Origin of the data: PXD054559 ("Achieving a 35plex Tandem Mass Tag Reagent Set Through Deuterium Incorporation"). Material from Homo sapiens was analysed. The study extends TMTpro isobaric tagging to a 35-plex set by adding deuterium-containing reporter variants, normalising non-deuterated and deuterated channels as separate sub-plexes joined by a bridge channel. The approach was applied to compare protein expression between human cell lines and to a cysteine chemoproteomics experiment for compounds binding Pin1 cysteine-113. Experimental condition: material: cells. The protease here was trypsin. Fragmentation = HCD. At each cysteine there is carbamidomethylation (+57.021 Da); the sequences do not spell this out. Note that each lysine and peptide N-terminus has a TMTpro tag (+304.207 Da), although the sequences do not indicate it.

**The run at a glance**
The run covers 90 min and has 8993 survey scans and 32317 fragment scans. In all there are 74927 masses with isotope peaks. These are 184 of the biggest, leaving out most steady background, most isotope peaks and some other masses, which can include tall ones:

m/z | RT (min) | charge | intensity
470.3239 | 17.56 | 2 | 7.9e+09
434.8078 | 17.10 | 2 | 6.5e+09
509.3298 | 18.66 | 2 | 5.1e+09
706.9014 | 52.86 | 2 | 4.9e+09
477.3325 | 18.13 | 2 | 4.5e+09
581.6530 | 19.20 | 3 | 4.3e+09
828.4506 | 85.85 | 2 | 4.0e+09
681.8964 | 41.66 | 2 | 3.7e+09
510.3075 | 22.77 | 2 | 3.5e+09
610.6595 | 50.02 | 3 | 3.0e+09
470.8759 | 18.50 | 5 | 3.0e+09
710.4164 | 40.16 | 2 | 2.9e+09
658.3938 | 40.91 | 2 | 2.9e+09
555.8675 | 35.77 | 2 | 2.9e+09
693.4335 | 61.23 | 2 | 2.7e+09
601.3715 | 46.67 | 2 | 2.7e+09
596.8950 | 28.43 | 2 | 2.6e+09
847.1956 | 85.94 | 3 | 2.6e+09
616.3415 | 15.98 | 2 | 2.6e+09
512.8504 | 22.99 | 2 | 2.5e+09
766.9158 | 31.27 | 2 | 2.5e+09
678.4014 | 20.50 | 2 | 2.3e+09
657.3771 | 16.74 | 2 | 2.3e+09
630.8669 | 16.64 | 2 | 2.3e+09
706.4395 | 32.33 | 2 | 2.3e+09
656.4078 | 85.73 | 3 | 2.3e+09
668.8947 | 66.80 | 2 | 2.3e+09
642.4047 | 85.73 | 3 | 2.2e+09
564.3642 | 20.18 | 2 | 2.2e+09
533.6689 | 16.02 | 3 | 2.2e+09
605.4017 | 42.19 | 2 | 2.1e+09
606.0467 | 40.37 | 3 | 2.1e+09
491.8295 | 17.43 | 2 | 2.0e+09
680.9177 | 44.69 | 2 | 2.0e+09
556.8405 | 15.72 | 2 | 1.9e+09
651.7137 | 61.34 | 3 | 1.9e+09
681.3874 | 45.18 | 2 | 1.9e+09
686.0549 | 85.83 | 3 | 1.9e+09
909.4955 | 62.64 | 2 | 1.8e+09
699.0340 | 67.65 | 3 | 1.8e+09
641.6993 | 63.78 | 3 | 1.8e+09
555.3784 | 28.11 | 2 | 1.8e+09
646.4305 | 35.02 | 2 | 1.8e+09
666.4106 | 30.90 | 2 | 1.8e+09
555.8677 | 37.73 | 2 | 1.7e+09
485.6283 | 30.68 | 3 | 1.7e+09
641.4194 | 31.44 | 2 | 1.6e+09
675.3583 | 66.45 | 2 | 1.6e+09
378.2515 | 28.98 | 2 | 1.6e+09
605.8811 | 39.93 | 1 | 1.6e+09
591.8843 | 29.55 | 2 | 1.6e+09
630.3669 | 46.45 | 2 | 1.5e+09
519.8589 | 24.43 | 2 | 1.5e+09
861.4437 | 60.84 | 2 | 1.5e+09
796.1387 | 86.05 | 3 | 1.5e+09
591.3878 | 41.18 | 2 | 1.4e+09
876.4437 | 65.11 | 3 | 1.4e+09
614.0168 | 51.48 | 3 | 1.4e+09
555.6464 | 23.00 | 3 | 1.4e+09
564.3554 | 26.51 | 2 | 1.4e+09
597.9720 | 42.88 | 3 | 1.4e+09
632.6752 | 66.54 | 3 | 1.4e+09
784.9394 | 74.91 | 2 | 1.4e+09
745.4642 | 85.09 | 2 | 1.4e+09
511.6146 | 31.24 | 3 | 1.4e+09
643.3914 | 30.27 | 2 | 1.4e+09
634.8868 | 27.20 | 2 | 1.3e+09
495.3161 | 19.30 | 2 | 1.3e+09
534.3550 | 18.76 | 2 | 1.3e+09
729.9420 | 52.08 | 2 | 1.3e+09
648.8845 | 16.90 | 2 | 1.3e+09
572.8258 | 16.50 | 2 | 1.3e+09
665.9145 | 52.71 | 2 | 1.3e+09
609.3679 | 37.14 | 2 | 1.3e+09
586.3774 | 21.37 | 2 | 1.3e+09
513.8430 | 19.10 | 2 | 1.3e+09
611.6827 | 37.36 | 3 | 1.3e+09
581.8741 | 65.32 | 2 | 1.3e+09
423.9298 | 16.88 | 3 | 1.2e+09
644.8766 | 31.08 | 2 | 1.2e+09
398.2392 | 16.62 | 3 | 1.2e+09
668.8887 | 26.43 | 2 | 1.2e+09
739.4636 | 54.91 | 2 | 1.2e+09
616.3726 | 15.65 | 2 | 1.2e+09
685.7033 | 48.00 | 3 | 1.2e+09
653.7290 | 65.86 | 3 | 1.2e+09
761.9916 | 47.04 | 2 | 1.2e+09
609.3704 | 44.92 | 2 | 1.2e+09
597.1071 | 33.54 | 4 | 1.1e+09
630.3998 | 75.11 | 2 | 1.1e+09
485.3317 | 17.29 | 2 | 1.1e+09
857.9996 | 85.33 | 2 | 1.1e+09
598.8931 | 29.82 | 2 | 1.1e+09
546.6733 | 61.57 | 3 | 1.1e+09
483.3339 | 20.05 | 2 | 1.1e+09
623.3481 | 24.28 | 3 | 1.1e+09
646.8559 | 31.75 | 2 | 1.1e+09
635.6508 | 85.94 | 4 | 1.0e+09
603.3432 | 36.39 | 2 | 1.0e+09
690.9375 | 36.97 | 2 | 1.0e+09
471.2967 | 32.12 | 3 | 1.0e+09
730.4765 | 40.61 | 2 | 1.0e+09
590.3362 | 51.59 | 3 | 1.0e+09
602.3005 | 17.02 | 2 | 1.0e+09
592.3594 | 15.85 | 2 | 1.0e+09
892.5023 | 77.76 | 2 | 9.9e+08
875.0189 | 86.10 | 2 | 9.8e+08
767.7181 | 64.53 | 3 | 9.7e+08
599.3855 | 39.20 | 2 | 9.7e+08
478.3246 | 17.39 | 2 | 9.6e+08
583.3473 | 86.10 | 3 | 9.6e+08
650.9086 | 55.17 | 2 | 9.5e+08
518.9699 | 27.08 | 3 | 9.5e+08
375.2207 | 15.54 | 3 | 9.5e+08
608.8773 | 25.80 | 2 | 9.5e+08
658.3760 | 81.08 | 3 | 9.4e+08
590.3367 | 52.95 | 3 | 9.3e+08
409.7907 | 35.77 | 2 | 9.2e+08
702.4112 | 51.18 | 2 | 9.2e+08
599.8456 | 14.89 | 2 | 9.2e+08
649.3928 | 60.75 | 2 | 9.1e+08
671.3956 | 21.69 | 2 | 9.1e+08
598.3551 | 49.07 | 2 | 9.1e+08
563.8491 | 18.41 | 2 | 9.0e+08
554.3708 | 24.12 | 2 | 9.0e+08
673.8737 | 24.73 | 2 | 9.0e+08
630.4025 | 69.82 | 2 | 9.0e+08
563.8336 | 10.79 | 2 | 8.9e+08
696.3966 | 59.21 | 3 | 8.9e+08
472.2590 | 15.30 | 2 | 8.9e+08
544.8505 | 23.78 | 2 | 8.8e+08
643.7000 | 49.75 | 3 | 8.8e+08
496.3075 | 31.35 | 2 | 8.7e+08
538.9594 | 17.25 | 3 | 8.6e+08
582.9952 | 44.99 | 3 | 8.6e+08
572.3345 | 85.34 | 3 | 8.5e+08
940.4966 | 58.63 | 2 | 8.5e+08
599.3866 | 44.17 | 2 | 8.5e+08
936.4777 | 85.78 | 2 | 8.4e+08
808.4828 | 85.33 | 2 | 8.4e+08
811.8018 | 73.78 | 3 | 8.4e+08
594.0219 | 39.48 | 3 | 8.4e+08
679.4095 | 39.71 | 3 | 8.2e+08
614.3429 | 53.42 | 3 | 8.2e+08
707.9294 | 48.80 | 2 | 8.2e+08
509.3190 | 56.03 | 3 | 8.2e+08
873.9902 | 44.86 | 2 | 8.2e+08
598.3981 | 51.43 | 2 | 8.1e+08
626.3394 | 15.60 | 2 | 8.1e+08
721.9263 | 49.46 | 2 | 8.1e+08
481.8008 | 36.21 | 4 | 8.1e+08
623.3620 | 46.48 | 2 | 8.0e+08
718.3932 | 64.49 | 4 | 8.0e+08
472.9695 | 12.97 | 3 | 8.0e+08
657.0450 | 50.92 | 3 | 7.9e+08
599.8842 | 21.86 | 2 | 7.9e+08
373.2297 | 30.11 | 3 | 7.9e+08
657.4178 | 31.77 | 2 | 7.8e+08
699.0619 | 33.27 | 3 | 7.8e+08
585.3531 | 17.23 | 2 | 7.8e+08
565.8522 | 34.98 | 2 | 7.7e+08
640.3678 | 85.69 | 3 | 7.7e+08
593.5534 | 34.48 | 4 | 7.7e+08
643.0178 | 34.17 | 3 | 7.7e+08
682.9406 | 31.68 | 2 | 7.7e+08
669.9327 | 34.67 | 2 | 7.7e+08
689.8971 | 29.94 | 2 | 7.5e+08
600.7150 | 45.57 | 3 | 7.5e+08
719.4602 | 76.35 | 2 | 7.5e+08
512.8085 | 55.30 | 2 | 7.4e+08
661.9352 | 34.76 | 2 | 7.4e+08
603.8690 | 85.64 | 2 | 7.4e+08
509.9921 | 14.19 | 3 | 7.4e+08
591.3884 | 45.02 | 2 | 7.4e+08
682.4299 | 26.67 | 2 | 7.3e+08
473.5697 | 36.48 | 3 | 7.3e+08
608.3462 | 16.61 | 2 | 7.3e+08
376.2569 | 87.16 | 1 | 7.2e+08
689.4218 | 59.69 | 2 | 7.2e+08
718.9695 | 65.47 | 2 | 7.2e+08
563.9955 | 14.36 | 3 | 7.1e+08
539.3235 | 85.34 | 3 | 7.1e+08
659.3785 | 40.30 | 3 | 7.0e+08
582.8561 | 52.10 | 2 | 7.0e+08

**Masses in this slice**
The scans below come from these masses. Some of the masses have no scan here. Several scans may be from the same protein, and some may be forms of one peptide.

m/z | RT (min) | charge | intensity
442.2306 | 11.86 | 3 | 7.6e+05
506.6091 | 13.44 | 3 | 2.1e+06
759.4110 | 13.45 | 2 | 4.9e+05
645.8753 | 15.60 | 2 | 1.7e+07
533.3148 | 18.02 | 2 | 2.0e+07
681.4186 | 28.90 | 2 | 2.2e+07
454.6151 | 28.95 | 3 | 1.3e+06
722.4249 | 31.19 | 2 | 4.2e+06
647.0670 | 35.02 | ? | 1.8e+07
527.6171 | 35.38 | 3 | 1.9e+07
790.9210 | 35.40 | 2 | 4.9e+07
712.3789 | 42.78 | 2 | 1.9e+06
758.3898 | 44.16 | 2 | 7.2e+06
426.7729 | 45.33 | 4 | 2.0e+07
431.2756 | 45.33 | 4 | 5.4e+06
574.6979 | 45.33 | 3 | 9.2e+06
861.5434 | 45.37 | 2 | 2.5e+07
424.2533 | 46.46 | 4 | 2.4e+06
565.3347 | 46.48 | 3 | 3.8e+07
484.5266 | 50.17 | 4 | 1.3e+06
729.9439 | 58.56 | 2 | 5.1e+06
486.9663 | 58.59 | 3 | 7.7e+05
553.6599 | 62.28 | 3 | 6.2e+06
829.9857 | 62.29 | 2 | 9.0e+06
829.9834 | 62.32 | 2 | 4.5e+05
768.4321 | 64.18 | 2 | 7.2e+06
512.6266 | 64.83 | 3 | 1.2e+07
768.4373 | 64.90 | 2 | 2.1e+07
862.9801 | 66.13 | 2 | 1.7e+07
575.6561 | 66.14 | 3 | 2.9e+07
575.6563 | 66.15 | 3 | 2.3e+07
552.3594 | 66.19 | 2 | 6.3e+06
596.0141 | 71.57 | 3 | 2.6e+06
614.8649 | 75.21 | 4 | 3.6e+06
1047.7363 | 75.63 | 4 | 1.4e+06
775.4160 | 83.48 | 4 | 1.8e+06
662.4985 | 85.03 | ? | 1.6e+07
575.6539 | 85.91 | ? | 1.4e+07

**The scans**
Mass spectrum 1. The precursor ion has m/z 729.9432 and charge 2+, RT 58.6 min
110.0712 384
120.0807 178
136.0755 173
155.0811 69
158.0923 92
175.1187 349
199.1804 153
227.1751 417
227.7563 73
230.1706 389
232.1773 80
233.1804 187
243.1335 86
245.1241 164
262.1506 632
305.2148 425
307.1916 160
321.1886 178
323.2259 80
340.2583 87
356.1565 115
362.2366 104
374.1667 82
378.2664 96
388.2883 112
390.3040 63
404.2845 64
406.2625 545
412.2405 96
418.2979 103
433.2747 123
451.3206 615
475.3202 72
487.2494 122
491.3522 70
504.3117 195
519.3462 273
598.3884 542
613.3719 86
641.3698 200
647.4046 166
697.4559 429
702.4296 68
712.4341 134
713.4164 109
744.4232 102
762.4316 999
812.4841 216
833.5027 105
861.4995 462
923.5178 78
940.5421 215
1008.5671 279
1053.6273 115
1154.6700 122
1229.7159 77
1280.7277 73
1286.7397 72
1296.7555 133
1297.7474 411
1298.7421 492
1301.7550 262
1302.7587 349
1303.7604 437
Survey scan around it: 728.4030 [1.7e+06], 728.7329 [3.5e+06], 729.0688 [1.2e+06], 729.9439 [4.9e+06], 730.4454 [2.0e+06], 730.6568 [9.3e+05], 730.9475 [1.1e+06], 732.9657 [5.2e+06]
Fragment matches: 451.3206 y1 +K, 598.3884 y2 +F, 697.4559 y3 +V, 812.4841 y4 +D, 940.5421 y5 +Q, 1053.6273 y6 +I, 406.2625 b1 +T, 519.3462 b2 +I, 647.4046 b3 +Q, 762.4316 b4 +D, 861.4995 b5 +V, 1008.5671 b6 +F, 923.5178 y5-NH3, 744.4232 b4-H2O, 378.2664 a1, 491.3522 a2, 833.5027 a5, 120.0807 Imm-F, 305.2148 cleaved tag
Best hit: TIQDVFK
Certainty: 0.99

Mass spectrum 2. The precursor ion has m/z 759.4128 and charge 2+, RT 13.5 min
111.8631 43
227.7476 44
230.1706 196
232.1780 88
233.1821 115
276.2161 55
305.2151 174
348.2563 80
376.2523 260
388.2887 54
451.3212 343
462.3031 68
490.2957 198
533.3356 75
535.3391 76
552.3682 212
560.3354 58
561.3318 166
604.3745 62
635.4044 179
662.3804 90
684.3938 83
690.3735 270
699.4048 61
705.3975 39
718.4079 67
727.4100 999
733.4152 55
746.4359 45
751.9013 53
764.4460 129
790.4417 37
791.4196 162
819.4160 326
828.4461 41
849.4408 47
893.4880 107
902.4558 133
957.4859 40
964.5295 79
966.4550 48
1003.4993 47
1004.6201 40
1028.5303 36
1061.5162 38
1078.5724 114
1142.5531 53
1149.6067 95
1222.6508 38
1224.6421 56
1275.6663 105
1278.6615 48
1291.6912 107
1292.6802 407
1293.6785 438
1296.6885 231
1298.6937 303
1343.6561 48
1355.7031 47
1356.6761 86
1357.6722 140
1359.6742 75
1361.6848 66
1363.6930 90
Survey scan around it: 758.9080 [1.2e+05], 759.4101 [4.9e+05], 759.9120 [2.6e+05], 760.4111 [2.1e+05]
Fragment matches: 451.3212 y1 +K, 552.3682 y2 +T, 699.4048 y3 +M(+15.99), 828.4461 y4 +E, 957.4859 y5 +E, 1028.5303 y6 +A, 376.2523 b1 +A, 490.2957 b2 +N, 561.3318 b3 +A, 690.3735 b4 +E, 819.4160 b5 +E, 966.4550 b6 +M(+15.99), 535.3391 y2-NH3, 635.4044 y3-CH4SO, 764.4460 y4-CH4SO, 893.4880 y5-CH4SO, 964.5295 y6-CH4SO, 1078.5724 y7-CH4SO, 902.4558 b6-CH4SO, 1003.4993 b7-CH4SO, 348.2563 a1, 462.3031 a2, 533.3356 a3, 662.3804 a4, 791.4196 a5, 727.4100 precursor-CH4SO++, 305.2151 cleaved tag
Best hit: ANAEEM(+15.99)TK
Certainty: 0.99

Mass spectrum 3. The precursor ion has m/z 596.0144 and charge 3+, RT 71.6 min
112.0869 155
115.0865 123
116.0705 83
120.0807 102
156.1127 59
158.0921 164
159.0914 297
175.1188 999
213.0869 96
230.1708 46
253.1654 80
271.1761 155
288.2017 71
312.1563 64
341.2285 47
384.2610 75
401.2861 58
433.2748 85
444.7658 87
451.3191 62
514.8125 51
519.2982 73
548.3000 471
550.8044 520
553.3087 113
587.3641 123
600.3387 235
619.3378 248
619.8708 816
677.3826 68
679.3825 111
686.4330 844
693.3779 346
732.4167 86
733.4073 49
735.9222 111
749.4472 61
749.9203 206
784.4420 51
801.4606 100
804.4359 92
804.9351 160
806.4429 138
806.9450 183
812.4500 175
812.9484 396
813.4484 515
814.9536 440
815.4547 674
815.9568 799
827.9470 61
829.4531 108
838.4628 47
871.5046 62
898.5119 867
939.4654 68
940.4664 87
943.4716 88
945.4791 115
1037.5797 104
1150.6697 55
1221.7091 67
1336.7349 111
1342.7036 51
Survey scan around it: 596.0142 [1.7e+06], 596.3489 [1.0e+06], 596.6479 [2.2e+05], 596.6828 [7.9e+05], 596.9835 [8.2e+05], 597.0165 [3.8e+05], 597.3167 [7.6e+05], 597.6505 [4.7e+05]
Fragment matches: 175.1188 y1 +R, 288.2017 y2 +L, 401.2861 y3 +L, 587.3641 y4 +W, 686.4330 y5 +V, 801.4606 y6 +D, 898.5119 y7 +P, 619.8708 y10++ +ALR, 677.3826 y11++ +D, 433.2748 b1 +Q, 548.3000 b2 +D, 619.3378 b3 +A, 732.4167 b4 +L, 444.7658 b5++ +R, 550.8044 b7++ +PD, 600.3387 b8++ +V, 693.3779 b9++ +W, 749.9203 b10++ +L, 158.0921 y1-NH3, 271.1761 y2-NH3, 384.2610 y3-NH3, 784.4420 y6-NH3, 1037.5797 y8-NH3, 519.2982 y8-NH3++, 1150.6697 y9-NH3, 1221.7091 y10-NH3, 1336.7349 y11-NH3, 213.0869 int(PD), 312.1563 int(PDV), 341.2285 int(ALR), 112.0869 Imm-R-NH3, 159.0914 Imm-W
Best hit: QDALRPDVWLLR
Certainty: 0.99

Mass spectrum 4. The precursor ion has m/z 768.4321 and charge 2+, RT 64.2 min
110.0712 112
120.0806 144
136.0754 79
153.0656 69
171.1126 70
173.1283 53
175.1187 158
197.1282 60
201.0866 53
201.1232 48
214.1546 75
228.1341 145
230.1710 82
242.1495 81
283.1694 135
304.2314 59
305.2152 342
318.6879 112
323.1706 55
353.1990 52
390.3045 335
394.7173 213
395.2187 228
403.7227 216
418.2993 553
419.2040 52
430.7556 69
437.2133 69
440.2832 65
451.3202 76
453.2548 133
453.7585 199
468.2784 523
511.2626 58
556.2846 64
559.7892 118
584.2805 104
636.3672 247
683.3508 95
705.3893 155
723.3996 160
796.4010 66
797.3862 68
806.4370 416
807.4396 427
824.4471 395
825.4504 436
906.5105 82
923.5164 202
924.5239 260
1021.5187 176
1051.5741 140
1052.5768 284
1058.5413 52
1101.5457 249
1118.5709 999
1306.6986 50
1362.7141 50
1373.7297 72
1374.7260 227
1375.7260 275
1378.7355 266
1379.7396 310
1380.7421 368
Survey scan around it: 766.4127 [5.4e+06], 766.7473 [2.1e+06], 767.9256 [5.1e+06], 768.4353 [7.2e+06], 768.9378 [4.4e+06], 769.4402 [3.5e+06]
Fragment matches: 175.1187 y1 +R, 796.4010 y6, 1021.5187 y8 +PQ, 511.2626 y8++, 1118.5709 y9 +P, 559.7892 y9++, 418.2993 b1 +L, 419.2040 y3-NH3, 1101.5457 y9-NH3, 390.3045 a1, 323.1706 int(PPQ), 437.2133 int(PPQN), 584.2805 int(PPQNF), 683.3508 int(PPQNFV), 120.0806 Imm-F, 305.2152 cleaved tag
Best hit: LPPQNFVNFR
Certainty: 0.90

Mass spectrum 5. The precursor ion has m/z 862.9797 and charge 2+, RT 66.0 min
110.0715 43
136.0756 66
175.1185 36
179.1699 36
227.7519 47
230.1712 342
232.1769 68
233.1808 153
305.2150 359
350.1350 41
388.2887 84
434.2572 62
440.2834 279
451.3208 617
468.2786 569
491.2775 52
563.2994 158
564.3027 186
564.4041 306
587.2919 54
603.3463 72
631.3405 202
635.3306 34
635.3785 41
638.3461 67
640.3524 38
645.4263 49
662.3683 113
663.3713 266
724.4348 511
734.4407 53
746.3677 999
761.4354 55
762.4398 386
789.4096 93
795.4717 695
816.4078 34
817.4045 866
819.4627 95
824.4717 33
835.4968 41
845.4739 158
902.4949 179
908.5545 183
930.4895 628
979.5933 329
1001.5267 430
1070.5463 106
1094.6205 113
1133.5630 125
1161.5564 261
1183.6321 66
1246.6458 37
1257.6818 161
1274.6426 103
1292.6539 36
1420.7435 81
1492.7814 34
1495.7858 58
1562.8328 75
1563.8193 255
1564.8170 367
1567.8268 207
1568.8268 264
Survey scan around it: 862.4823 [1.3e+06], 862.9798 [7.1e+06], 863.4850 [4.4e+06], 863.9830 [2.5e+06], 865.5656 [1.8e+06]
Fragment matches: 451.3208 y1 +K, 564.4041 y2 +L, 724.4348 y3 +C, 795.4717 y4 +A, 908.5545 y5 +I, 979.5933 y6 +A, 1094.6205 y7 +D, 1257.6818 y8 +Y, 468.2786 b1 +Y, 631.3405 b2 +Y, 746.3677 b3 +D, 817.4045 b4 +A, 930.4895 b5 +I, 1001.5267 b6 +A, 1161.5564 b7 +C, 1274.6426 b8 +L, 440.2834 a1, 603.3463 a2, 789.4096 a4, 902.4949 a5, 1133.5630 a7, 1246.6458 a8, 350.1350 int(YDA), 136.0756 Imm-Y, 305.2150 cleaved tag
Best hit: YYDAIACLK
Certainty: 0.99

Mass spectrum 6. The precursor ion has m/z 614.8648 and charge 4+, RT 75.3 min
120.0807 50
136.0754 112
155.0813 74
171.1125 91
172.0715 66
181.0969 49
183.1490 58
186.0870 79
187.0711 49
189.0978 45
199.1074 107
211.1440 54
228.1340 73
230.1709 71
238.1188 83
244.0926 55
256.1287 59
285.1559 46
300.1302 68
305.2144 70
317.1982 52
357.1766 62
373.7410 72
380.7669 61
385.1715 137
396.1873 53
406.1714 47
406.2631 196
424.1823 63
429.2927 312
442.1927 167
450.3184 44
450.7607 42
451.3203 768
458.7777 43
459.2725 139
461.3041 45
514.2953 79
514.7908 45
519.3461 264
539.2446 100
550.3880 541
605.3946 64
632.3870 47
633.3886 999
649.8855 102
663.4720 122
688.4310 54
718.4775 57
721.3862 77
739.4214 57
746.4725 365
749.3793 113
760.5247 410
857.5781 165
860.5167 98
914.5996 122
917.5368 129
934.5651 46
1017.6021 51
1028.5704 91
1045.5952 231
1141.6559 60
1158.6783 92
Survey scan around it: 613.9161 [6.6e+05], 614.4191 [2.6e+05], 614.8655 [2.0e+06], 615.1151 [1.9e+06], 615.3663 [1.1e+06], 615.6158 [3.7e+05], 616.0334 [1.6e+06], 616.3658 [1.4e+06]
Fragment matches: 451.3203 y1 +K, 550.3880 y2 +V, 663.4720 y3 +L, 760.5247 y4 +P, 380.7669 y4++, 857.5781 y5 +P, 429.2927 y5++, 914.5996 y6 +G, 649.8855 y10++, 406.2631 b1 +T, 519.3461 b2 +L, 633.3886 b3 +N, 746.4725 b4 +I, 860.5167 b5 +N, 917.5368 b6 +G, 1045.5952 b7 +Q, 1158.6783 b8 +I, 1028.5704 b7-NH3, 1141.6559 b8-NH3, 605.3946 a3, 718.4775 a4, 1017.6021 a7, 155.0813 int(GP), 171.1125 int(PT-CO), 172.0715 int(NG), 181.0969 int(PT-H2O), 183.1490 int(IP-CO), 186.0870 int(GQ), 187.0711 int(GE), 199.1074 int(PT), 211.1440 int(IP), 228.1340 int(LN), 238.1188 int(PTG-H2O), 244.0926 int(GEG), 256.1287 int(PTG), 285.1559 int(ING), 300.1302 int(NGQ), 385.1715 int(PTGE), 442.1927 int(PTGEG), 539.2446 int(PTGEGP), 305.2144 cleaved tag
Best hit: TLNINGQIPTGEGPPLVK
Certainty: 0.99

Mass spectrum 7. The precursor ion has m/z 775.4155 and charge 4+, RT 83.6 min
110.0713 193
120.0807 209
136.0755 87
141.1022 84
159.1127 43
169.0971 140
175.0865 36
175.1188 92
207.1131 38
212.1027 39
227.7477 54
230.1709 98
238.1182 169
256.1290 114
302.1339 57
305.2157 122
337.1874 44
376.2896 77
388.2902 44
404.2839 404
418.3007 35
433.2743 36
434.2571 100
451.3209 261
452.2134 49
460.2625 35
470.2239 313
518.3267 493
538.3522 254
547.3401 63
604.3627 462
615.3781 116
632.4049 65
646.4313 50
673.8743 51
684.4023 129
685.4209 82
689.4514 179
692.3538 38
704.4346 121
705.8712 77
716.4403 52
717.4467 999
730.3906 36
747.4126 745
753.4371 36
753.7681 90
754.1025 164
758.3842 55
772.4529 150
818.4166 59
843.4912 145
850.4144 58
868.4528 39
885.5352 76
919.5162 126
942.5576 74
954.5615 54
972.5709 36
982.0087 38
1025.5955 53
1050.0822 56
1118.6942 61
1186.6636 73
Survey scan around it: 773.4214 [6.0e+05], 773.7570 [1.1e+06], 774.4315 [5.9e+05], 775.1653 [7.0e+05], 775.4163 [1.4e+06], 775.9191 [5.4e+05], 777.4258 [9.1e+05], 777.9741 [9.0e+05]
Fragment matches: 451.3209 y1 +K, 538.3522 y2 +S, 685.4209 y3 +F, 772.4529 y4 +S, 843.4912 y5 +A, 942.5576 y6 +V, 705.8712 y10++, 850.4144 y13++ +SSD, 434.2571 b1 +E, 547.3401 b2 +L, 604.3627 b3 +G, 717.4467 b4 +I, 885.5352 b6 +PA, 972.5709 b7 +S, 1186.6636 b9 +VD, 1025.5955 y7-CH4SO, 673.8743 y10-CH4SO++, 818.4166 y13-CH4SO++, 954.5615 b7-H2O, 689.4514 a4, 238.1182 int(PAS-H2O), 256.1290 int(PAS), 302.1339 int(SVD), 470.2239 int(PASVD), 110.0713 Imm-H, 120.0807 Imm-F, 305.2157 cleaved tag
Best hit: ELGIPASVDLVSSDPSHM(+15.99)VASFSK via the M+1 peak
Certainty: 0.95

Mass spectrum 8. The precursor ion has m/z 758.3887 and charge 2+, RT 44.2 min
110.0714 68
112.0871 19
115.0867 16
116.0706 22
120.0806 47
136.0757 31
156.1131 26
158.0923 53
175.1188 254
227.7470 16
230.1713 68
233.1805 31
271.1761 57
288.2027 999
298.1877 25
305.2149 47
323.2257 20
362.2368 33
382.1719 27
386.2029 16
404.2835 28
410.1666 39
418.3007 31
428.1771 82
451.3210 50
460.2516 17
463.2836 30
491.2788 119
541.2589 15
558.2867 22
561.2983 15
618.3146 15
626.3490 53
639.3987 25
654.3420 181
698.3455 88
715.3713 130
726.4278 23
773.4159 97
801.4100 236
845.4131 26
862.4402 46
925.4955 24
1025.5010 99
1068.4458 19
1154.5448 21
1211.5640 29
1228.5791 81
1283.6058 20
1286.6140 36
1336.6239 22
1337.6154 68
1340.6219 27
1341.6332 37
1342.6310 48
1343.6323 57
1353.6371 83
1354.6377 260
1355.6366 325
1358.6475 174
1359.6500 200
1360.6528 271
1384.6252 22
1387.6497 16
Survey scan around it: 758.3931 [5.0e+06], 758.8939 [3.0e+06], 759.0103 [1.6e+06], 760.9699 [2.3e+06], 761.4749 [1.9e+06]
Fragment matches: 175.1188 y1 +R, 288.2027 y2 +L, 460.2516 y4 +GD, 561.2983 y5 +T, 618.3146 y6 +G, 715.3713 y7 +P, 862.4402 y8 +F, 1025.5010 y9 +Y, 1154.5448 y10 +E, 362.2368 b1 +G, 491.2788 b2 +E, 654.3420 b3 +Y, 801.4100 b4 +F, 1228.5791 b9, 158.0923 y1-NH3, 271.1761 y2-NH3, 386.2029 y3-NH3, 698.3455 y7-NH3, 845.4131 y8-NH3, 463.2836 a2, 626.3490 a3, 773.4159 a4, 428.1771 int(PGTGD), 541.2589 int(PGTGDL), 112.0871 Imm-R-NH3, 120.0806 Imm-F, 136.0757 Imm-Y, 305.2149 cleaved tag
Best hit: GEYFPGTGDLR
Certainty: 0.99

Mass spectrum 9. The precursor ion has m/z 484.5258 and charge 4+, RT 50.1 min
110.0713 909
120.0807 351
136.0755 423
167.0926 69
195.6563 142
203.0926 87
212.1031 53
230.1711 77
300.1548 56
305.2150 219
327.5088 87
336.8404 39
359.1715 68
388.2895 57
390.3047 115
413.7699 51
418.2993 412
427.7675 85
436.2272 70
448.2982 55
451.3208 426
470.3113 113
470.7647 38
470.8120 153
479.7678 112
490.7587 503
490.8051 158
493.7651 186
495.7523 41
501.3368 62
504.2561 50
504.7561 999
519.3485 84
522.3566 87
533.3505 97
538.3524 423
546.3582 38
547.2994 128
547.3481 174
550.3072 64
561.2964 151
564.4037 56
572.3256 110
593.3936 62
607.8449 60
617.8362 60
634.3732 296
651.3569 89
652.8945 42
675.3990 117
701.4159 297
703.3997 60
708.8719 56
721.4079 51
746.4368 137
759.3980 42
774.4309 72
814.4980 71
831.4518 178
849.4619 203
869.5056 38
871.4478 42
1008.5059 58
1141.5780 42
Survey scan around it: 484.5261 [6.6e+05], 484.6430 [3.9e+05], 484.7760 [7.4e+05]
Fragment matches: none
Best hit: not identified

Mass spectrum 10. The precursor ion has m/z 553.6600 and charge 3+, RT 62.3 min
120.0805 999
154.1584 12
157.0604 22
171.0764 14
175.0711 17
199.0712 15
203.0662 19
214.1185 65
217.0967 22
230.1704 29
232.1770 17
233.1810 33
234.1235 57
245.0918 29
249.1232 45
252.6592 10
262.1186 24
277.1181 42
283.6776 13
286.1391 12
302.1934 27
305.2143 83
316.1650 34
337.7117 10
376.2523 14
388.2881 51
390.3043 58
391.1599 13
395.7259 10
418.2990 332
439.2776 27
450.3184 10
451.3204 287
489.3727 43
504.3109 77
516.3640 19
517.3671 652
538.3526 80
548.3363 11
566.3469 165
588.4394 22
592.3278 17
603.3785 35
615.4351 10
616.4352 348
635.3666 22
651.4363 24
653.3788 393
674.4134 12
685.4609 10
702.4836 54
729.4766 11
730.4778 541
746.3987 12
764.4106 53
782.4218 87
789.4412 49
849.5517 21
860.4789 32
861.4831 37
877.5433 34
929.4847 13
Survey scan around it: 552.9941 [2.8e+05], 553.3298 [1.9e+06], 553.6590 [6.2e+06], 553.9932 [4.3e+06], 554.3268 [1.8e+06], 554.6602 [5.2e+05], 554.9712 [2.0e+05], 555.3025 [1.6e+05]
Fragment matches: 451.3204 y1 +K, 566.3469 y2 +D, 283.6776 y2++, 653.3788 y3 +S, 782.4218 y4 +E, 929.4847 y5 +F, 418.2990 b1 +L, 517.3671 b2 +V, 616.4352 b3 +V, 730.4778 b4 +N, 877.5433 b5 +F, 548.3363 y2-H2O, 635.3666 y3-H2O, 764.4106 y4-H2O, 390.3043 a1, 489.3727 a2, 588.4394 a3, 702.4836 a4, 849.5517 a5, 175.0711 int(SD-CO), 203.0662 int(SD), 214.1185 int(VN), 234.1235 int(NF-CO), 249.1232 int(FE-CO), 262.1186 int(NF), 277.1181 int(FE), 391.1599 int(NFE), 120.0805 Imm-F, 305.2143 cleaved tag
Best hit: LVVNFESDK
Certainty: 0.99
Likely interfering peptide: AQVADAFLSK [z=3] - 504.3109 b2, 538.3526 y2, 603.3785 b3, 651.4363 y3, 674.4134 b4, 789.4412 b5, 860.4789 b6

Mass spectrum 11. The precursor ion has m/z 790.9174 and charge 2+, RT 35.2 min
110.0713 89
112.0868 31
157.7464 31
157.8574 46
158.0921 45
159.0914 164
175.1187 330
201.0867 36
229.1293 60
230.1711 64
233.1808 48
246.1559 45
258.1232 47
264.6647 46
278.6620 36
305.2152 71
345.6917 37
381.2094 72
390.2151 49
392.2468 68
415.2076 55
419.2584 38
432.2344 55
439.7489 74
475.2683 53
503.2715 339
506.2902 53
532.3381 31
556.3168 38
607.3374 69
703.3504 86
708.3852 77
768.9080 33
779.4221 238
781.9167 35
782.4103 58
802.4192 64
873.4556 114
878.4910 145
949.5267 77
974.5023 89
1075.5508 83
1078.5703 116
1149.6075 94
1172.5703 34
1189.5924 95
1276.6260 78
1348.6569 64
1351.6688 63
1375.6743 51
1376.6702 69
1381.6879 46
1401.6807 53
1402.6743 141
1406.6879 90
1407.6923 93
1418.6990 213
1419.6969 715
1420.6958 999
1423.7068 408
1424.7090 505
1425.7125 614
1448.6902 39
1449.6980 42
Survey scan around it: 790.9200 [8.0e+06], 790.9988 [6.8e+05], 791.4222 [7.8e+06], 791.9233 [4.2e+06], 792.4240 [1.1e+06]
Fragment matches: 175.1187 y1 +R, 246.1559 y2 +A, 432.2344 y3 +W, 503.2715 y4 +A, 703.3504 y6 +AE, 802.4192 y7 +V, 873.4556 y8 +A, 974.5023 y9 +T, 1075.5508 y10 +T, 1189.5924 y11 +N, 392.2468 b1 +S, 506.2902 b2 +N, 607.3374 b3 +T, 708.3852 b4 +T, 779.4221 b5 +A, 878.4910 b6 +V, 949.5267 b7 +A, 1078.5703 b8 +E, 1149.6075 b9 +A, 158.0921 y1-NH3, 229.1293 y2-NH3, 415.2076 y3-NH3, 1172.5703 y11-NH3, 781.9167 precursor-H2O++, 782.4103 precursor-NH3++, 112.0868 Imm-R-NH3, 159.0914 Imm-W, 305.2152 cleaved tag
Best hit: SNTTAVAEAWAR
Certainty: 0.90

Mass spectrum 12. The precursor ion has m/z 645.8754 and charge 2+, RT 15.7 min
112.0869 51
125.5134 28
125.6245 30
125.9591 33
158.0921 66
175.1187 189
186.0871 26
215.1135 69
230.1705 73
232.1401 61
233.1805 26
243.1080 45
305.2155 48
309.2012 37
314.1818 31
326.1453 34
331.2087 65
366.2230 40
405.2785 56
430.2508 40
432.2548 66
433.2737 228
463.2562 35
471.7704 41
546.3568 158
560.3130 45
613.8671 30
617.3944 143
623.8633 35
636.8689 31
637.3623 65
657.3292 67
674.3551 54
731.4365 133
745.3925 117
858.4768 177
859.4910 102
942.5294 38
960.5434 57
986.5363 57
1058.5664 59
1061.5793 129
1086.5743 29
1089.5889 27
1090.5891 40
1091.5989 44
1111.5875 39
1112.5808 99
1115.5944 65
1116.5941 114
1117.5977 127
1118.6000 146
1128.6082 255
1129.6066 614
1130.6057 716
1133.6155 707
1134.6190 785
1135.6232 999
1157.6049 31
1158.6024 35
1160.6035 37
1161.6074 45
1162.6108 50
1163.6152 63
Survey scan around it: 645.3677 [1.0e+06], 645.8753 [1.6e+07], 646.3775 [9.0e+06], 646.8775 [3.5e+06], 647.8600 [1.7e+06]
Fragment matches: 175.1187 y1 +R, 232.1401 y2 +G, 331.2087 y3 +V, 432.2548 y4 +T, 560.3130 y5 +Q, 674.3551 y6 +N, 745.3925 y7 +A, 858.4768 y8 +L, 433.2737 b1 +Q, 546.3568 b2 +L, 617.3944 b3 +A, 731.4365 b4 +N, 859.4910 b5 +Q, 960.5434 b6 +T, 158.0921 y1-NH3, 215.1135 y2-NH3, 314.1818 y3-NH3, 657.3292 y6-NH3, 942.5294 b6-H2O, 405.2785 a1, 636.8689 precursor-H2O++, 637.3623 precursor-NH3++, 112.0869 Imm-R-NH3, 305.2155 cleaved tag
Best hit: QLANQTVGR
Certainty: 0.99

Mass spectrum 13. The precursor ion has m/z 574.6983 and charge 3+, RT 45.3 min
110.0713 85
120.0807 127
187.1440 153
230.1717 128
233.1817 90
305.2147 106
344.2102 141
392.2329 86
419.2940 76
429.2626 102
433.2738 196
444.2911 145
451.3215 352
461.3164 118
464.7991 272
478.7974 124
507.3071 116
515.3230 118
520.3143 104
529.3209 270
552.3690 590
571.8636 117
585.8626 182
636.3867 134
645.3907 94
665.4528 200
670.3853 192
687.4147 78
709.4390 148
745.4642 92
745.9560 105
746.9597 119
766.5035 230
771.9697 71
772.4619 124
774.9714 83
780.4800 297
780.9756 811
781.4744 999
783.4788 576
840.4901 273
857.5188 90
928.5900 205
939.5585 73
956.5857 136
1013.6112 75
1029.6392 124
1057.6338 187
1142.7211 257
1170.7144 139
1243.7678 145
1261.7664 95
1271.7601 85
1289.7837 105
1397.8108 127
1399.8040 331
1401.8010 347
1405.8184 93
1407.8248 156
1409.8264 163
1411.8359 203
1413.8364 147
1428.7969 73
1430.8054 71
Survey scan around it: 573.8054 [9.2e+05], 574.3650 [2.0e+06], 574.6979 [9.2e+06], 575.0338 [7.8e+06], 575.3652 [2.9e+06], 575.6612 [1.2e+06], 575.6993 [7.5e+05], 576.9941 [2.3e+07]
Fragment matches: 451.3215 y1 +K, 552.3690 y2 +T, 665.4528 y3 +L, 766.5035 y4 +T, 1261.7664 y9, 461.3164 b1 +R, 687.4147 b3 +PE, 344.2102 b3++, 857.5188 b5 +LG, 429.2626 b5++, 956.5857 b6 +V, 478.7974 b6++, 1057.6338 b7 +T, 529.3209 b7++, 1170.7144 b8 +L, 585.8626 b8++, 1271.7601 b9 +T, 636.3867 b9++, 1243.7678 y9-H2O, 670.3853 b3-NH3, 840.4901 b5-NH3, 939.5585 b6-NH3, 520.3143 b7-H2O++, 928.5900 a6, 1029.6392 a7, 1142.7211 a8, 305.2147 cleaved tag
Best hit: RPELGVTLTK
Certainty: 0.99

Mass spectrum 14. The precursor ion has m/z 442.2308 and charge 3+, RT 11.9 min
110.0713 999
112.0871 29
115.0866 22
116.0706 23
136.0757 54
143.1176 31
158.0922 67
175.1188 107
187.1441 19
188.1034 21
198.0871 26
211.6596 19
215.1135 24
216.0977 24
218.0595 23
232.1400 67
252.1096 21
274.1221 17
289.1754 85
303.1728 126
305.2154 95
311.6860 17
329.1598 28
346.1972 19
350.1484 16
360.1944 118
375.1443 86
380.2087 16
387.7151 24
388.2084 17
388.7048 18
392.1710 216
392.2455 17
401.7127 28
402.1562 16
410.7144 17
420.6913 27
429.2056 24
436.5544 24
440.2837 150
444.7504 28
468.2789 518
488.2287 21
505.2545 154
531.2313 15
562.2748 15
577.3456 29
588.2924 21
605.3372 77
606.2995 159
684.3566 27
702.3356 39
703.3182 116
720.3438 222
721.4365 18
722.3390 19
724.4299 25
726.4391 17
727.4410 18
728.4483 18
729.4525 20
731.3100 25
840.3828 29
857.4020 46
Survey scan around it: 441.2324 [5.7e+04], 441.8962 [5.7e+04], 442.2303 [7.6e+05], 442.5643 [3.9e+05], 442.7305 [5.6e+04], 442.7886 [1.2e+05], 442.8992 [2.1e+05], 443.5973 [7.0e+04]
Fragment matches: 175.1188 y1 +R, 232.1400 y2 +G, 392.1710 y3 +C, 505.2545 y4 +I, 606.2995 y5 +T, 720.3438 y6 +N, 857.4020 y7 +H, 429.2056 y7++, 468.2789 b1 +Y, 605.3372 b2 +H, 303.1728 b2++, 360.1944 b3++ +N, 410.7144 b4++ +T, 158.0922 y1-NH3, 215.1135 y2-NH3, 375.1443 y3-NH3, 488.2287 y4-NH3, 588.2924 y5-H2O, 702.3356 y6-H2O, 703.3182 y6-NH3, 840.3828 y7-NH3, 420.6913 y7-NH3++, 401.7127 b4-H2O++, 440.2837 a1, 577.3456 a2, 436.5544 precursor-NH3+++, 188.1034 int(NT-CO), 198.0871 int(NT-H2O), 216.0977 int(NT), 218.0595 int(CG), 252.1096 int(HN), 274.1221 int(IC), 110.0713 Imm-H, 112.0871 Imm-R-NH3, 136.0757 Imm-Y, 305.2154 cleaved tag
Best hit: YHNTICGR
Certainty: 0.99

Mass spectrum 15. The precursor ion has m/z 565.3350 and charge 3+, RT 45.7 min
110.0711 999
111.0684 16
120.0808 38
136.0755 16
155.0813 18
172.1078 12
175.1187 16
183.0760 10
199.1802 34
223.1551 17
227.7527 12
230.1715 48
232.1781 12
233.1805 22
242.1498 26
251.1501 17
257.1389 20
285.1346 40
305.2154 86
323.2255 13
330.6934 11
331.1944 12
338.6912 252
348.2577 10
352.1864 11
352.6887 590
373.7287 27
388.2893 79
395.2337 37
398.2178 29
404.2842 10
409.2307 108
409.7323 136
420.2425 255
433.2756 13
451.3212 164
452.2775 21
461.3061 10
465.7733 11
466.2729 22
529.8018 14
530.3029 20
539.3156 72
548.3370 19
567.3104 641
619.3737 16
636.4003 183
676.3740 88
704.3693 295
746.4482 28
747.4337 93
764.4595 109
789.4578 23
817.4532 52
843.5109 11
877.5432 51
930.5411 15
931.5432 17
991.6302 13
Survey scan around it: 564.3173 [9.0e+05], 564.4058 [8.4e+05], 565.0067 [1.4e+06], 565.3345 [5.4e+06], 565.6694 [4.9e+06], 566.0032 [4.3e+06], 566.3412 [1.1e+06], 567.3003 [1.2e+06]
Fragment matches: 451.3212 y1 +K, 636.4003 y3 +AN, 764.4595 y4 +Q, 877.5432 y5 +I, 420.2425 b1 +D, 567.3104 b2 +F, 704.3693 b3 +H, 352.6887 b3++, 817.4532 b4 +L, 409.2307 b4++, 930.5411 b5 +I, 465.7733 b5++, 529.8018 b6++ +Q, 548.3370 y2-NH3, 619.3737 y3-NH3, 746.4482 y4-H2O, 747.4337 y4-NH3, 539.3156 a2, 676.3740 a3, 789.4578 a4, 223.1551 int(HL-CO), 242.1498 int(IQ), 251.1501 int(HL), 257.1389 int(FH-CO), 285.1346 int(FH), 398.2178 int(FHL), 110.0711 Imm-H, 120.0808 Imm-F, 305.2154 cleaved tag, 931.5432 b5 isotope
Best hit: DFHLIQANK
Certainty: 0.99

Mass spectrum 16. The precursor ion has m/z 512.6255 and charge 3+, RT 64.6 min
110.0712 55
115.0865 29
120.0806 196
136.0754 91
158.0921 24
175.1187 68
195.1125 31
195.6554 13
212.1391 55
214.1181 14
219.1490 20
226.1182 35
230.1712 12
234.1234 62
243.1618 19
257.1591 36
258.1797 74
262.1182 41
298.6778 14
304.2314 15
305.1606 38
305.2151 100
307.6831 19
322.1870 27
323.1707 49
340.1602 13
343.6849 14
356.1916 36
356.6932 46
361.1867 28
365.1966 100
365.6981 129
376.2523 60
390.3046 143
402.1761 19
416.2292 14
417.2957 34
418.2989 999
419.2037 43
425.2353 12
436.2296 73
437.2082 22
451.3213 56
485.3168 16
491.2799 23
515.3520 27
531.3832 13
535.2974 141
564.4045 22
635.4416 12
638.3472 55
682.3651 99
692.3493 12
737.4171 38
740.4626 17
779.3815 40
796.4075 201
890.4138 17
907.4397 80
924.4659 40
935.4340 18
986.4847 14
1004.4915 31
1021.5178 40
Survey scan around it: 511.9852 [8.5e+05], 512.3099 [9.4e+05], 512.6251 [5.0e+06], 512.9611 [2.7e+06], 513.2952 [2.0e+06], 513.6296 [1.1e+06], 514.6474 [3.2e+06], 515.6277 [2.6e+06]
Same neutral mass as scan 4, at another charge and at about the same time. The peaks in common include scan 4's b1, y1, y6 and y8.
Fragment matches: 175.1187 y1 +R, 322.1870 y2 +F, 436.2296 y3 +N, 535.2974 y4 +V, 682.3651 y5 +F, 796.4075 y6 +N, 924.4659 y7 +Q, 1021.5178 y8 +P, 418.2989 b1 +L, 515.3520 b2 +P, 740.4626 b4 +PQ, 158.0921 y1-NH3, 305.1606 y2-NH3, 419.2037 y3-NH3, 779.3815 y6-NH3, 907.4397 y7-NH3, 1004.4915 y8-NH3, 390.3046 a1, 195.1125 int(PP), 214.1181 int(VN), 226.1182 int(PQ), 234.1234 int(NF-CO), 262.1182 int(NF), 323.1707 int(PPQ), 340.1602 int(PQN), 361.1867 int(NFV), 120.0806 Imm-F, 305.2151 cleaved tag
Best hit: LPPQNFVNFR
Certainty: 0.99

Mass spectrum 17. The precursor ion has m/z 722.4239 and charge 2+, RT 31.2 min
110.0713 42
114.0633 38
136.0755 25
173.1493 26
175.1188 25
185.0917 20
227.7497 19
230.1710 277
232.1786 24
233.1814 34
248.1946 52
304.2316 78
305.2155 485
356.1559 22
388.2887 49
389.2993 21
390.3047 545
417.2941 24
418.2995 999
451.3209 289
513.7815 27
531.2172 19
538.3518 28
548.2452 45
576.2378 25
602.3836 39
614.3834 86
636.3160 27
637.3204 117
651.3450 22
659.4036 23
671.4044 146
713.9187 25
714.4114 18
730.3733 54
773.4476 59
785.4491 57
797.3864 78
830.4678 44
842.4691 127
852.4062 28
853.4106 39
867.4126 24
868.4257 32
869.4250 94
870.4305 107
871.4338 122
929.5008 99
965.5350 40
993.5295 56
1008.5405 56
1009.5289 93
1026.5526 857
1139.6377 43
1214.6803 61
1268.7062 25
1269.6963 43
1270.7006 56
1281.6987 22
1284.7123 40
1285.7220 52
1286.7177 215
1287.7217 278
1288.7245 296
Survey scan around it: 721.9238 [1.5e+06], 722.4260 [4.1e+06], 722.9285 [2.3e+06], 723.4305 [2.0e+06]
Fragment matches: 451.3209 y1 +K, 614.3834 y2 +Y, 671.4044 y3 +G, 785.4491 y4 +N, 842.4691 y5 +G, 929.5008 y6 +S, 1026.5526 y7 +P, 513.7815 y7++, 418.2995 b1 +L, 602.3836 b3 +PS, 659.4036 b4 +G, 773.4476 b5 +N, 830.4678 b6 +G, 993.5295 b7 +Y, 1008.5405 y7-H2O, 1009.5289 y7-NH3, 390.3047 a1, 965.5350 a7, 713.9187 precursor-NH3++, 185.0917 int(PS), 356.1559 int(PSGN), 576.2378 int(PSGNGY), 136.0755 Imm-Y, 305.2155 cleaved tag
Best hit: LPSGNGYK
Certainty: 0.99

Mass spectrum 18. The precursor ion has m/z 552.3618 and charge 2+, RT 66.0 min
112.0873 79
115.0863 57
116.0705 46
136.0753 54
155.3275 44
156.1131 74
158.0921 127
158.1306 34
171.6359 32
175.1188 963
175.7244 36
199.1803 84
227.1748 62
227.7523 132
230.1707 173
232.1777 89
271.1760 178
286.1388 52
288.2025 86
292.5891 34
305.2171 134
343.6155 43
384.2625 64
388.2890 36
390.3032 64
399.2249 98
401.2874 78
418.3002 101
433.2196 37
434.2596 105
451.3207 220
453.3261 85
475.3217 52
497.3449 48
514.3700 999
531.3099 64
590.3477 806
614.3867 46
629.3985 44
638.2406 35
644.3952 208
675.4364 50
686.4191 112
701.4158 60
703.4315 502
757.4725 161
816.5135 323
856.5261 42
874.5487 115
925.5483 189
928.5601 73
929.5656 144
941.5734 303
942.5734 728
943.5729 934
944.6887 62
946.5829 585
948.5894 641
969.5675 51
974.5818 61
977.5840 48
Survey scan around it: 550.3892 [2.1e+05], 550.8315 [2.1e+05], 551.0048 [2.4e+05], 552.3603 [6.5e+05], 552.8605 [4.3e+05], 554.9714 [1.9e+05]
Fragment matches: 175.1188 y1 +R, 288.2025 y2 +L, 401.2874 y3 +L, 514.3700 y4 +I, 629.3985 y5 +D, 686.4191 y6 +G, 418.3002 b1 +I, 475.3217 b2 +G, 590.3477 b3 +D, 703.4315 b4 +I, 816.5135 b5 +L, 158.0921 y1-NH3, 271.1760 y2-NH3, 384.2625 y3-NH3, 497.3449 y4-NH3, 390.3032 a1, 675.4364 a4, 199.1803 int(IL-CO), 227.1748 int(IL), 286.1388 int(GDI), 399.2249 int(GDIL), 112.0873 Imm-R-NH3, 305.2171 cleaved tag
Best hit: IGDILLR
Certainty: 0.99

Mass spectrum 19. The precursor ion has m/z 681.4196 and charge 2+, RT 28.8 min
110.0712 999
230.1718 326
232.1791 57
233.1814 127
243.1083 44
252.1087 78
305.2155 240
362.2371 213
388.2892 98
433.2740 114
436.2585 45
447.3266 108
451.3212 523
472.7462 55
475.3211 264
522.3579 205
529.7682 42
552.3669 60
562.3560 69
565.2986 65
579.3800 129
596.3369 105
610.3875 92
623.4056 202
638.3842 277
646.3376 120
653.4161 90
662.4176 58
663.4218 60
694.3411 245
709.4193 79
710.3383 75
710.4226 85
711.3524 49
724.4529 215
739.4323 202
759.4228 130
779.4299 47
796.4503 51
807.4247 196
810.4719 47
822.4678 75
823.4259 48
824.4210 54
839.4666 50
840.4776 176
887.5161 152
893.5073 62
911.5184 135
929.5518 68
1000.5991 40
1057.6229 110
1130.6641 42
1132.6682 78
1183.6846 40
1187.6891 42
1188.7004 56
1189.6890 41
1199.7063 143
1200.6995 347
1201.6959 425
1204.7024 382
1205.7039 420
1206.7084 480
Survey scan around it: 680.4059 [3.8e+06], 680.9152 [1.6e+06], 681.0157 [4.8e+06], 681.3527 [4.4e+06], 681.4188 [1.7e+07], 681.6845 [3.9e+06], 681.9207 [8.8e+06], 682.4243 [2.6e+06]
Fragment matches: 451.3212 y1 +K, 522.3579 y2 +A, 623.4056 y3 +T, 724.4529 y4 +T, 887.5161 y5 +Y, 1000.5991 y6 +L, 362.2371 b1 +G, 475.3211 b2 +L, 638.3842 b3 +Y, 739.4323 b4 +T, 840.4776 b5 +T, 911.5184 b6 +A, 822.4678 b5-H2O, 893.5073 b6-H2O, 447.3266 a2, 610.3875 a3, 305.2155 cleaved tag
Best hit: GLYTTAK
Certainty: 0.99
Likely interfering peptide: M(+15.99)EELHNQEMQK [z=3] - 579.3800 y2, 710.3383 b3, 710.4226 y3, 823.4259 b4, 839.4666 y4

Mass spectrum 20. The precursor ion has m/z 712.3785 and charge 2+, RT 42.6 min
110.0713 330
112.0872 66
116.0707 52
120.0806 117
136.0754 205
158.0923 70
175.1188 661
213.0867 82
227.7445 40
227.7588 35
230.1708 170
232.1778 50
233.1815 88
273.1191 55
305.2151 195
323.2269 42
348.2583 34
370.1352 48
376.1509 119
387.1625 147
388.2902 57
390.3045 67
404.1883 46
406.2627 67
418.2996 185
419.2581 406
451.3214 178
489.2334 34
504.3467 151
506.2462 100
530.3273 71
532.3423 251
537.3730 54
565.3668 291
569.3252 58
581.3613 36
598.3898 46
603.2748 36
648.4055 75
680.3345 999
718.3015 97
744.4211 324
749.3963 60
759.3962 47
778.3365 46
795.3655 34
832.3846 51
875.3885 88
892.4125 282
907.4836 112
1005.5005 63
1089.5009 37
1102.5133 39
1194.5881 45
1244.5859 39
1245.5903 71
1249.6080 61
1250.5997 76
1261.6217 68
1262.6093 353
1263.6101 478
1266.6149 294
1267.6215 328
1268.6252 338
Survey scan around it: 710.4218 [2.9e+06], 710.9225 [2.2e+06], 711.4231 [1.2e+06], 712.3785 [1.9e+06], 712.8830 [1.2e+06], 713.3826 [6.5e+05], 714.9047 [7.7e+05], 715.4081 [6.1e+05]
Fragment matches: 175.1188 y1 +R, 404.1883 y3 +ND, 680.3345 y5 +YL, 795.3655 y6 +D, 892.4125 y7 +P, 1005.5005 y8 +I, 419.2581 b1 +N, 532.3423 b2 +I, 744.4211 b4 +PD, 907.4836 b5 +Y, 158.0923 y1-NH3, 273.1191 y2-NH3, 387.1625 y3-NH3, 778.3365 y6-NH3, 875.3885 y7-NH3, 504.3467 a2, 213.0867 int(PD), 376.1509 int(PDY), 489.2334 int(IPDY), 603.2748 int(PDYLN), 718.3015 int(PDYLND), 112.0872 Imm-R-NH3, 136.0754 Imm-Y, 305.2151 cleaved tag
Best hit: NIPDYLNDR
Certainty: 0.99

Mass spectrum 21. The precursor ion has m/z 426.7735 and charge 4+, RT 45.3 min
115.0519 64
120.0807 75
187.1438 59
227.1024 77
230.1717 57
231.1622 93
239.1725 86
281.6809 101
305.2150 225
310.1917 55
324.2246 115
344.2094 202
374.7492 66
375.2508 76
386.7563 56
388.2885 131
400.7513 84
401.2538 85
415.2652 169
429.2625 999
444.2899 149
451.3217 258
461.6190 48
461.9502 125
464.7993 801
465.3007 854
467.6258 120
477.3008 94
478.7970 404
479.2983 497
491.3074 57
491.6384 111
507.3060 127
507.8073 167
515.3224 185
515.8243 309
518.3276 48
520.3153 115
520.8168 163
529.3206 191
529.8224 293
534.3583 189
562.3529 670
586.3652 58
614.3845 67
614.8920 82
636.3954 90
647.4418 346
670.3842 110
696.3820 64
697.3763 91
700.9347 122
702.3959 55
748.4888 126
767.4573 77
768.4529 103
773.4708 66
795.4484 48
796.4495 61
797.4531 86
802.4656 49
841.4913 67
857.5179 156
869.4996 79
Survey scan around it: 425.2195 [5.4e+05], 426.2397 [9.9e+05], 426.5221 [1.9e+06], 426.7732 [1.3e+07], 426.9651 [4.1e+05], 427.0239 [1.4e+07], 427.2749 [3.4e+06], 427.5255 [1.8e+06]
Relative to scan 13, the neutral mass is about 18.01 Da lighter. Shared peaks include scan 13's b3++, b5, b5++, b6++, b7++ and y1. Shifted by that mass: that scan's y2 to 534.3583, y3 to 647.4418, y4 to 748.4888.
Fragment matches: 451.3217 y1 +K, 534.3583 y2 +T(-18.01), 647.4418 y3 +L, 324.2246 y3++, 748.4888 y4 +T, 374.7492 y4++, 231.1622 b1++ +R, 344.2094 b3++ +PE, 400.7513 b4++ +L, 857.5179 b5 +G, 429.2625 b5++, 478.7970 b6++ +V, 529.3206 b7++ +T, 670.3842 b3-NH3, 520.3153 b7-H2O++, 305.2150 cleaved tag, 401.2538 b4++ isotope
Best hit: RPELGVTLT(-18.01)K
Certainty: 0.90

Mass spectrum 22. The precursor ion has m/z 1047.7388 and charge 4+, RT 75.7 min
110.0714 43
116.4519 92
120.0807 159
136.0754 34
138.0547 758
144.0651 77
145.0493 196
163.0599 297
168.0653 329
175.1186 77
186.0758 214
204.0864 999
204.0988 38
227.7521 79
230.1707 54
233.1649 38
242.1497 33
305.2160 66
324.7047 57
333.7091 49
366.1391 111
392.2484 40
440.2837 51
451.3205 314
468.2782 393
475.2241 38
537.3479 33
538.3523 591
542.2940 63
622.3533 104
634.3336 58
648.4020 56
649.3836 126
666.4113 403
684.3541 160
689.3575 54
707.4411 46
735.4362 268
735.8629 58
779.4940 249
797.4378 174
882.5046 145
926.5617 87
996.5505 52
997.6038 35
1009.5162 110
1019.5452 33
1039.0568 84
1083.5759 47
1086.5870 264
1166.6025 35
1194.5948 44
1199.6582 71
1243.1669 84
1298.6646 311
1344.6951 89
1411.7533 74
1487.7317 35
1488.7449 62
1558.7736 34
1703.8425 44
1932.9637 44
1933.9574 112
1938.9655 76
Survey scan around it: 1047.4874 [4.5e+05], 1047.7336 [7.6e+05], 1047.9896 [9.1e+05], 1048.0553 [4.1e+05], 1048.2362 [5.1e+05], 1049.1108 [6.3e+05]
Fragment matches: none
Best hit: no peptide assigned

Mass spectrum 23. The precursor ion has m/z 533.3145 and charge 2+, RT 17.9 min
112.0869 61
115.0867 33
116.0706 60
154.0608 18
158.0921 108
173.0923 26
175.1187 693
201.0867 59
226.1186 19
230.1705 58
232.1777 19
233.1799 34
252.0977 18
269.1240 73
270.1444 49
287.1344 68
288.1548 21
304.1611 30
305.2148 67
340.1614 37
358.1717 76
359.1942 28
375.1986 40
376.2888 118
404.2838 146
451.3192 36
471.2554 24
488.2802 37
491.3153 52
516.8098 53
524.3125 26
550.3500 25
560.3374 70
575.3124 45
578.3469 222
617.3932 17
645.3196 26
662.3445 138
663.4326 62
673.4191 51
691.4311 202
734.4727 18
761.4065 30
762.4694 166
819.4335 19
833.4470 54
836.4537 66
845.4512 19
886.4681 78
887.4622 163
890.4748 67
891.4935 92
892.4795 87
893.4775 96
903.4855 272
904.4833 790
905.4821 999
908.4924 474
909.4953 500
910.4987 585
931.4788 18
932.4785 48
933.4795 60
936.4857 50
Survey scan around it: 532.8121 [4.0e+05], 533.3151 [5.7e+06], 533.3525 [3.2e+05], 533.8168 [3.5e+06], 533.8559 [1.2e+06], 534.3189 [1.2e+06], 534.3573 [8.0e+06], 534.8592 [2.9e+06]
Fragment matches: 175.1187 y1 +R, 304.1611 y2 +E, 375.1986 y3 +A, 488.2802 y4 +L, 575.3124 y5 +S, 662.3445 y6 +S, 404.2838 b1 +V, 491.3153 b2 +S, 578.3469 b3 +S, 691.4311 b4 +L, 762.4694 b5 +A, 158.0921 y1-NH3, 287.1344 y2-NH3, 358.1717 y3-NH3, 471.2554 y4-NH3, 645.3196 y6-NH3, 560.3374 b3-H2O, 673.4191 b4-H2O, 376.2888 a1, 550.3500 a3, 663.4326 a4, 734.4727 a5, 524.3125 precursor-H2O++, 270.1444 int(SSL-H2O), 288.1548 int(SSL), 359.1942 int(SSLA), 112.0869 Imm-R-NH3, 305.2148 cleaved tag
Best hit: VSSLAER
Certainty: 0.99

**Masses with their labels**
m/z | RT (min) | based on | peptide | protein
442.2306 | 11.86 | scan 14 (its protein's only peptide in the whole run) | YHNTICGR | MEMO1 (rests on one peptide)
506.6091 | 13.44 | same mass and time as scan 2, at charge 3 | ANAEEM(+15.99)TK | HDAC1
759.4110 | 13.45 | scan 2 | ANAEEM(+15.99)TK | HDAC1
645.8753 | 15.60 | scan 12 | QLANQTVGR | ARHGAP17 (or a close relative)
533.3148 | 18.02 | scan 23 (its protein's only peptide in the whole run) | VSSLAER | WASF2 (or a close relative) (rests on one peptide)
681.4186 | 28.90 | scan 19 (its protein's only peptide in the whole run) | GLYTTAK | SGF29 (rests on one peptide)
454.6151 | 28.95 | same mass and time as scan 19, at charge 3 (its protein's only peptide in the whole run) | GLYTTAK | SGF29 (rests on one peptide)
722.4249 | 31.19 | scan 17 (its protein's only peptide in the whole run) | LPSGNGYK | TTC28 (rests on one peptide)
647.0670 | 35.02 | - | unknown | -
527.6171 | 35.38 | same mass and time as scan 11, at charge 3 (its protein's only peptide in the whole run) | SNTTAVAEAWAR | TUBA1C (rests on one peptide)
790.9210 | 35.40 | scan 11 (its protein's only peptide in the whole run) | SNTTAVAEAWAR | TUBA1C (rests on one peptide)
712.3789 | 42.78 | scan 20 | NIPDYLNDR | MCM3AP
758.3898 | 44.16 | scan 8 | GEYFPGTGDLR | HDAC1 (or a close relative)
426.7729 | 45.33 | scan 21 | RPELGVTLT(-18.01)K | GYG1
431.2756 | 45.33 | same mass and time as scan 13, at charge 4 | RPELGVTLTK | GYG1
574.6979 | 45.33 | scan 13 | RPELGVTLTK | GYG1
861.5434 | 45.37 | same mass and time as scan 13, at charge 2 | RPELGVTLTK | GYG1
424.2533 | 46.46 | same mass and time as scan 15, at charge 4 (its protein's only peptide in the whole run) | DFHLIQANK | MIER1 (rests on one peptide)
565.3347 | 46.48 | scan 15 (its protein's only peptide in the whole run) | DFHLIQANK | MIER1 (rests on one peptide)
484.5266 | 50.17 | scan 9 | unknown | -
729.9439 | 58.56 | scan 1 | TIQDVFK | MCM3AP
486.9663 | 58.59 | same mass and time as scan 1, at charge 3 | TIQDVFK | MCM3AP
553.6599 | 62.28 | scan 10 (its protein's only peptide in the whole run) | LVVNFESDK | TGM2 (rests on one peptide)
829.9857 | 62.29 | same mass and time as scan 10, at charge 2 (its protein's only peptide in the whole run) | LVVNFESDK | TGM2 (rests on one peptide)
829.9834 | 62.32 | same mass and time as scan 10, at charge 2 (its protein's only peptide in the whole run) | LVVNFESDK | TGM2 (rests on one peptide)
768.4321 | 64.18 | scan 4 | LPPQNFVNFR | ARHGAP17
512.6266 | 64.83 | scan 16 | LPPQNFVNFR | ARHGAP17
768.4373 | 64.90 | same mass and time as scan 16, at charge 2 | LPPQNFVNFR | ARHGAP17
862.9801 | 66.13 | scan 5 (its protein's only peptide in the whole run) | YYDAIACLK | AIP (rests on one peptide)
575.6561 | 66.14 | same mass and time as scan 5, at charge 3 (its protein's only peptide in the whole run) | YYDAIACLK | AIP (rests on one peptide)
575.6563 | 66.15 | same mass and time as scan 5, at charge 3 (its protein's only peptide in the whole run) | YYDAIACLK | AIP (rests on one peptide)
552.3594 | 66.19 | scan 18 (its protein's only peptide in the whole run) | IGDILLR | FARP2 (rests on one peptide)
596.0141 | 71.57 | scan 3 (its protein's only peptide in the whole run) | QDALRPDVWLLR | SPATA2 (rests on one peptide)
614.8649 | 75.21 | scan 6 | TLNINGQIPTGEGPPLVK | EPB41
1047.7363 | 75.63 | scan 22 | unknown | -
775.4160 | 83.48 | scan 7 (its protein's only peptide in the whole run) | ELGIPASVDLVSSDPSHM(+15.99)VASFSK via the M+1 peak | STRN (rests on one peptide)
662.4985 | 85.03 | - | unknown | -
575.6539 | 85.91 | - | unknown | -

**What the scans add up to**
- Scans 1 and 20: 2 peptides of Germinal-center associated nuclear protein (MCM3AP, O60318). These scans cover residues 341-347 and 441-449 of its 1980 residues.
- Scans 2 and 8: 2 peptides of Histone deacetylase 1 (HDAC1, Q13547). These scans cover residues 59-66 and 202-212 of its 482 residues. 1 of the peptides could also come from a close relative.
- Scans 4, 12 and 16: 2 peptides of Rho GTPase-activating protein 17 (ARHGAP17, Q68EM7). These scans cover residues 10-18 and 367-376 of its 881 residues. 1 of the peptides could also come from a close relative.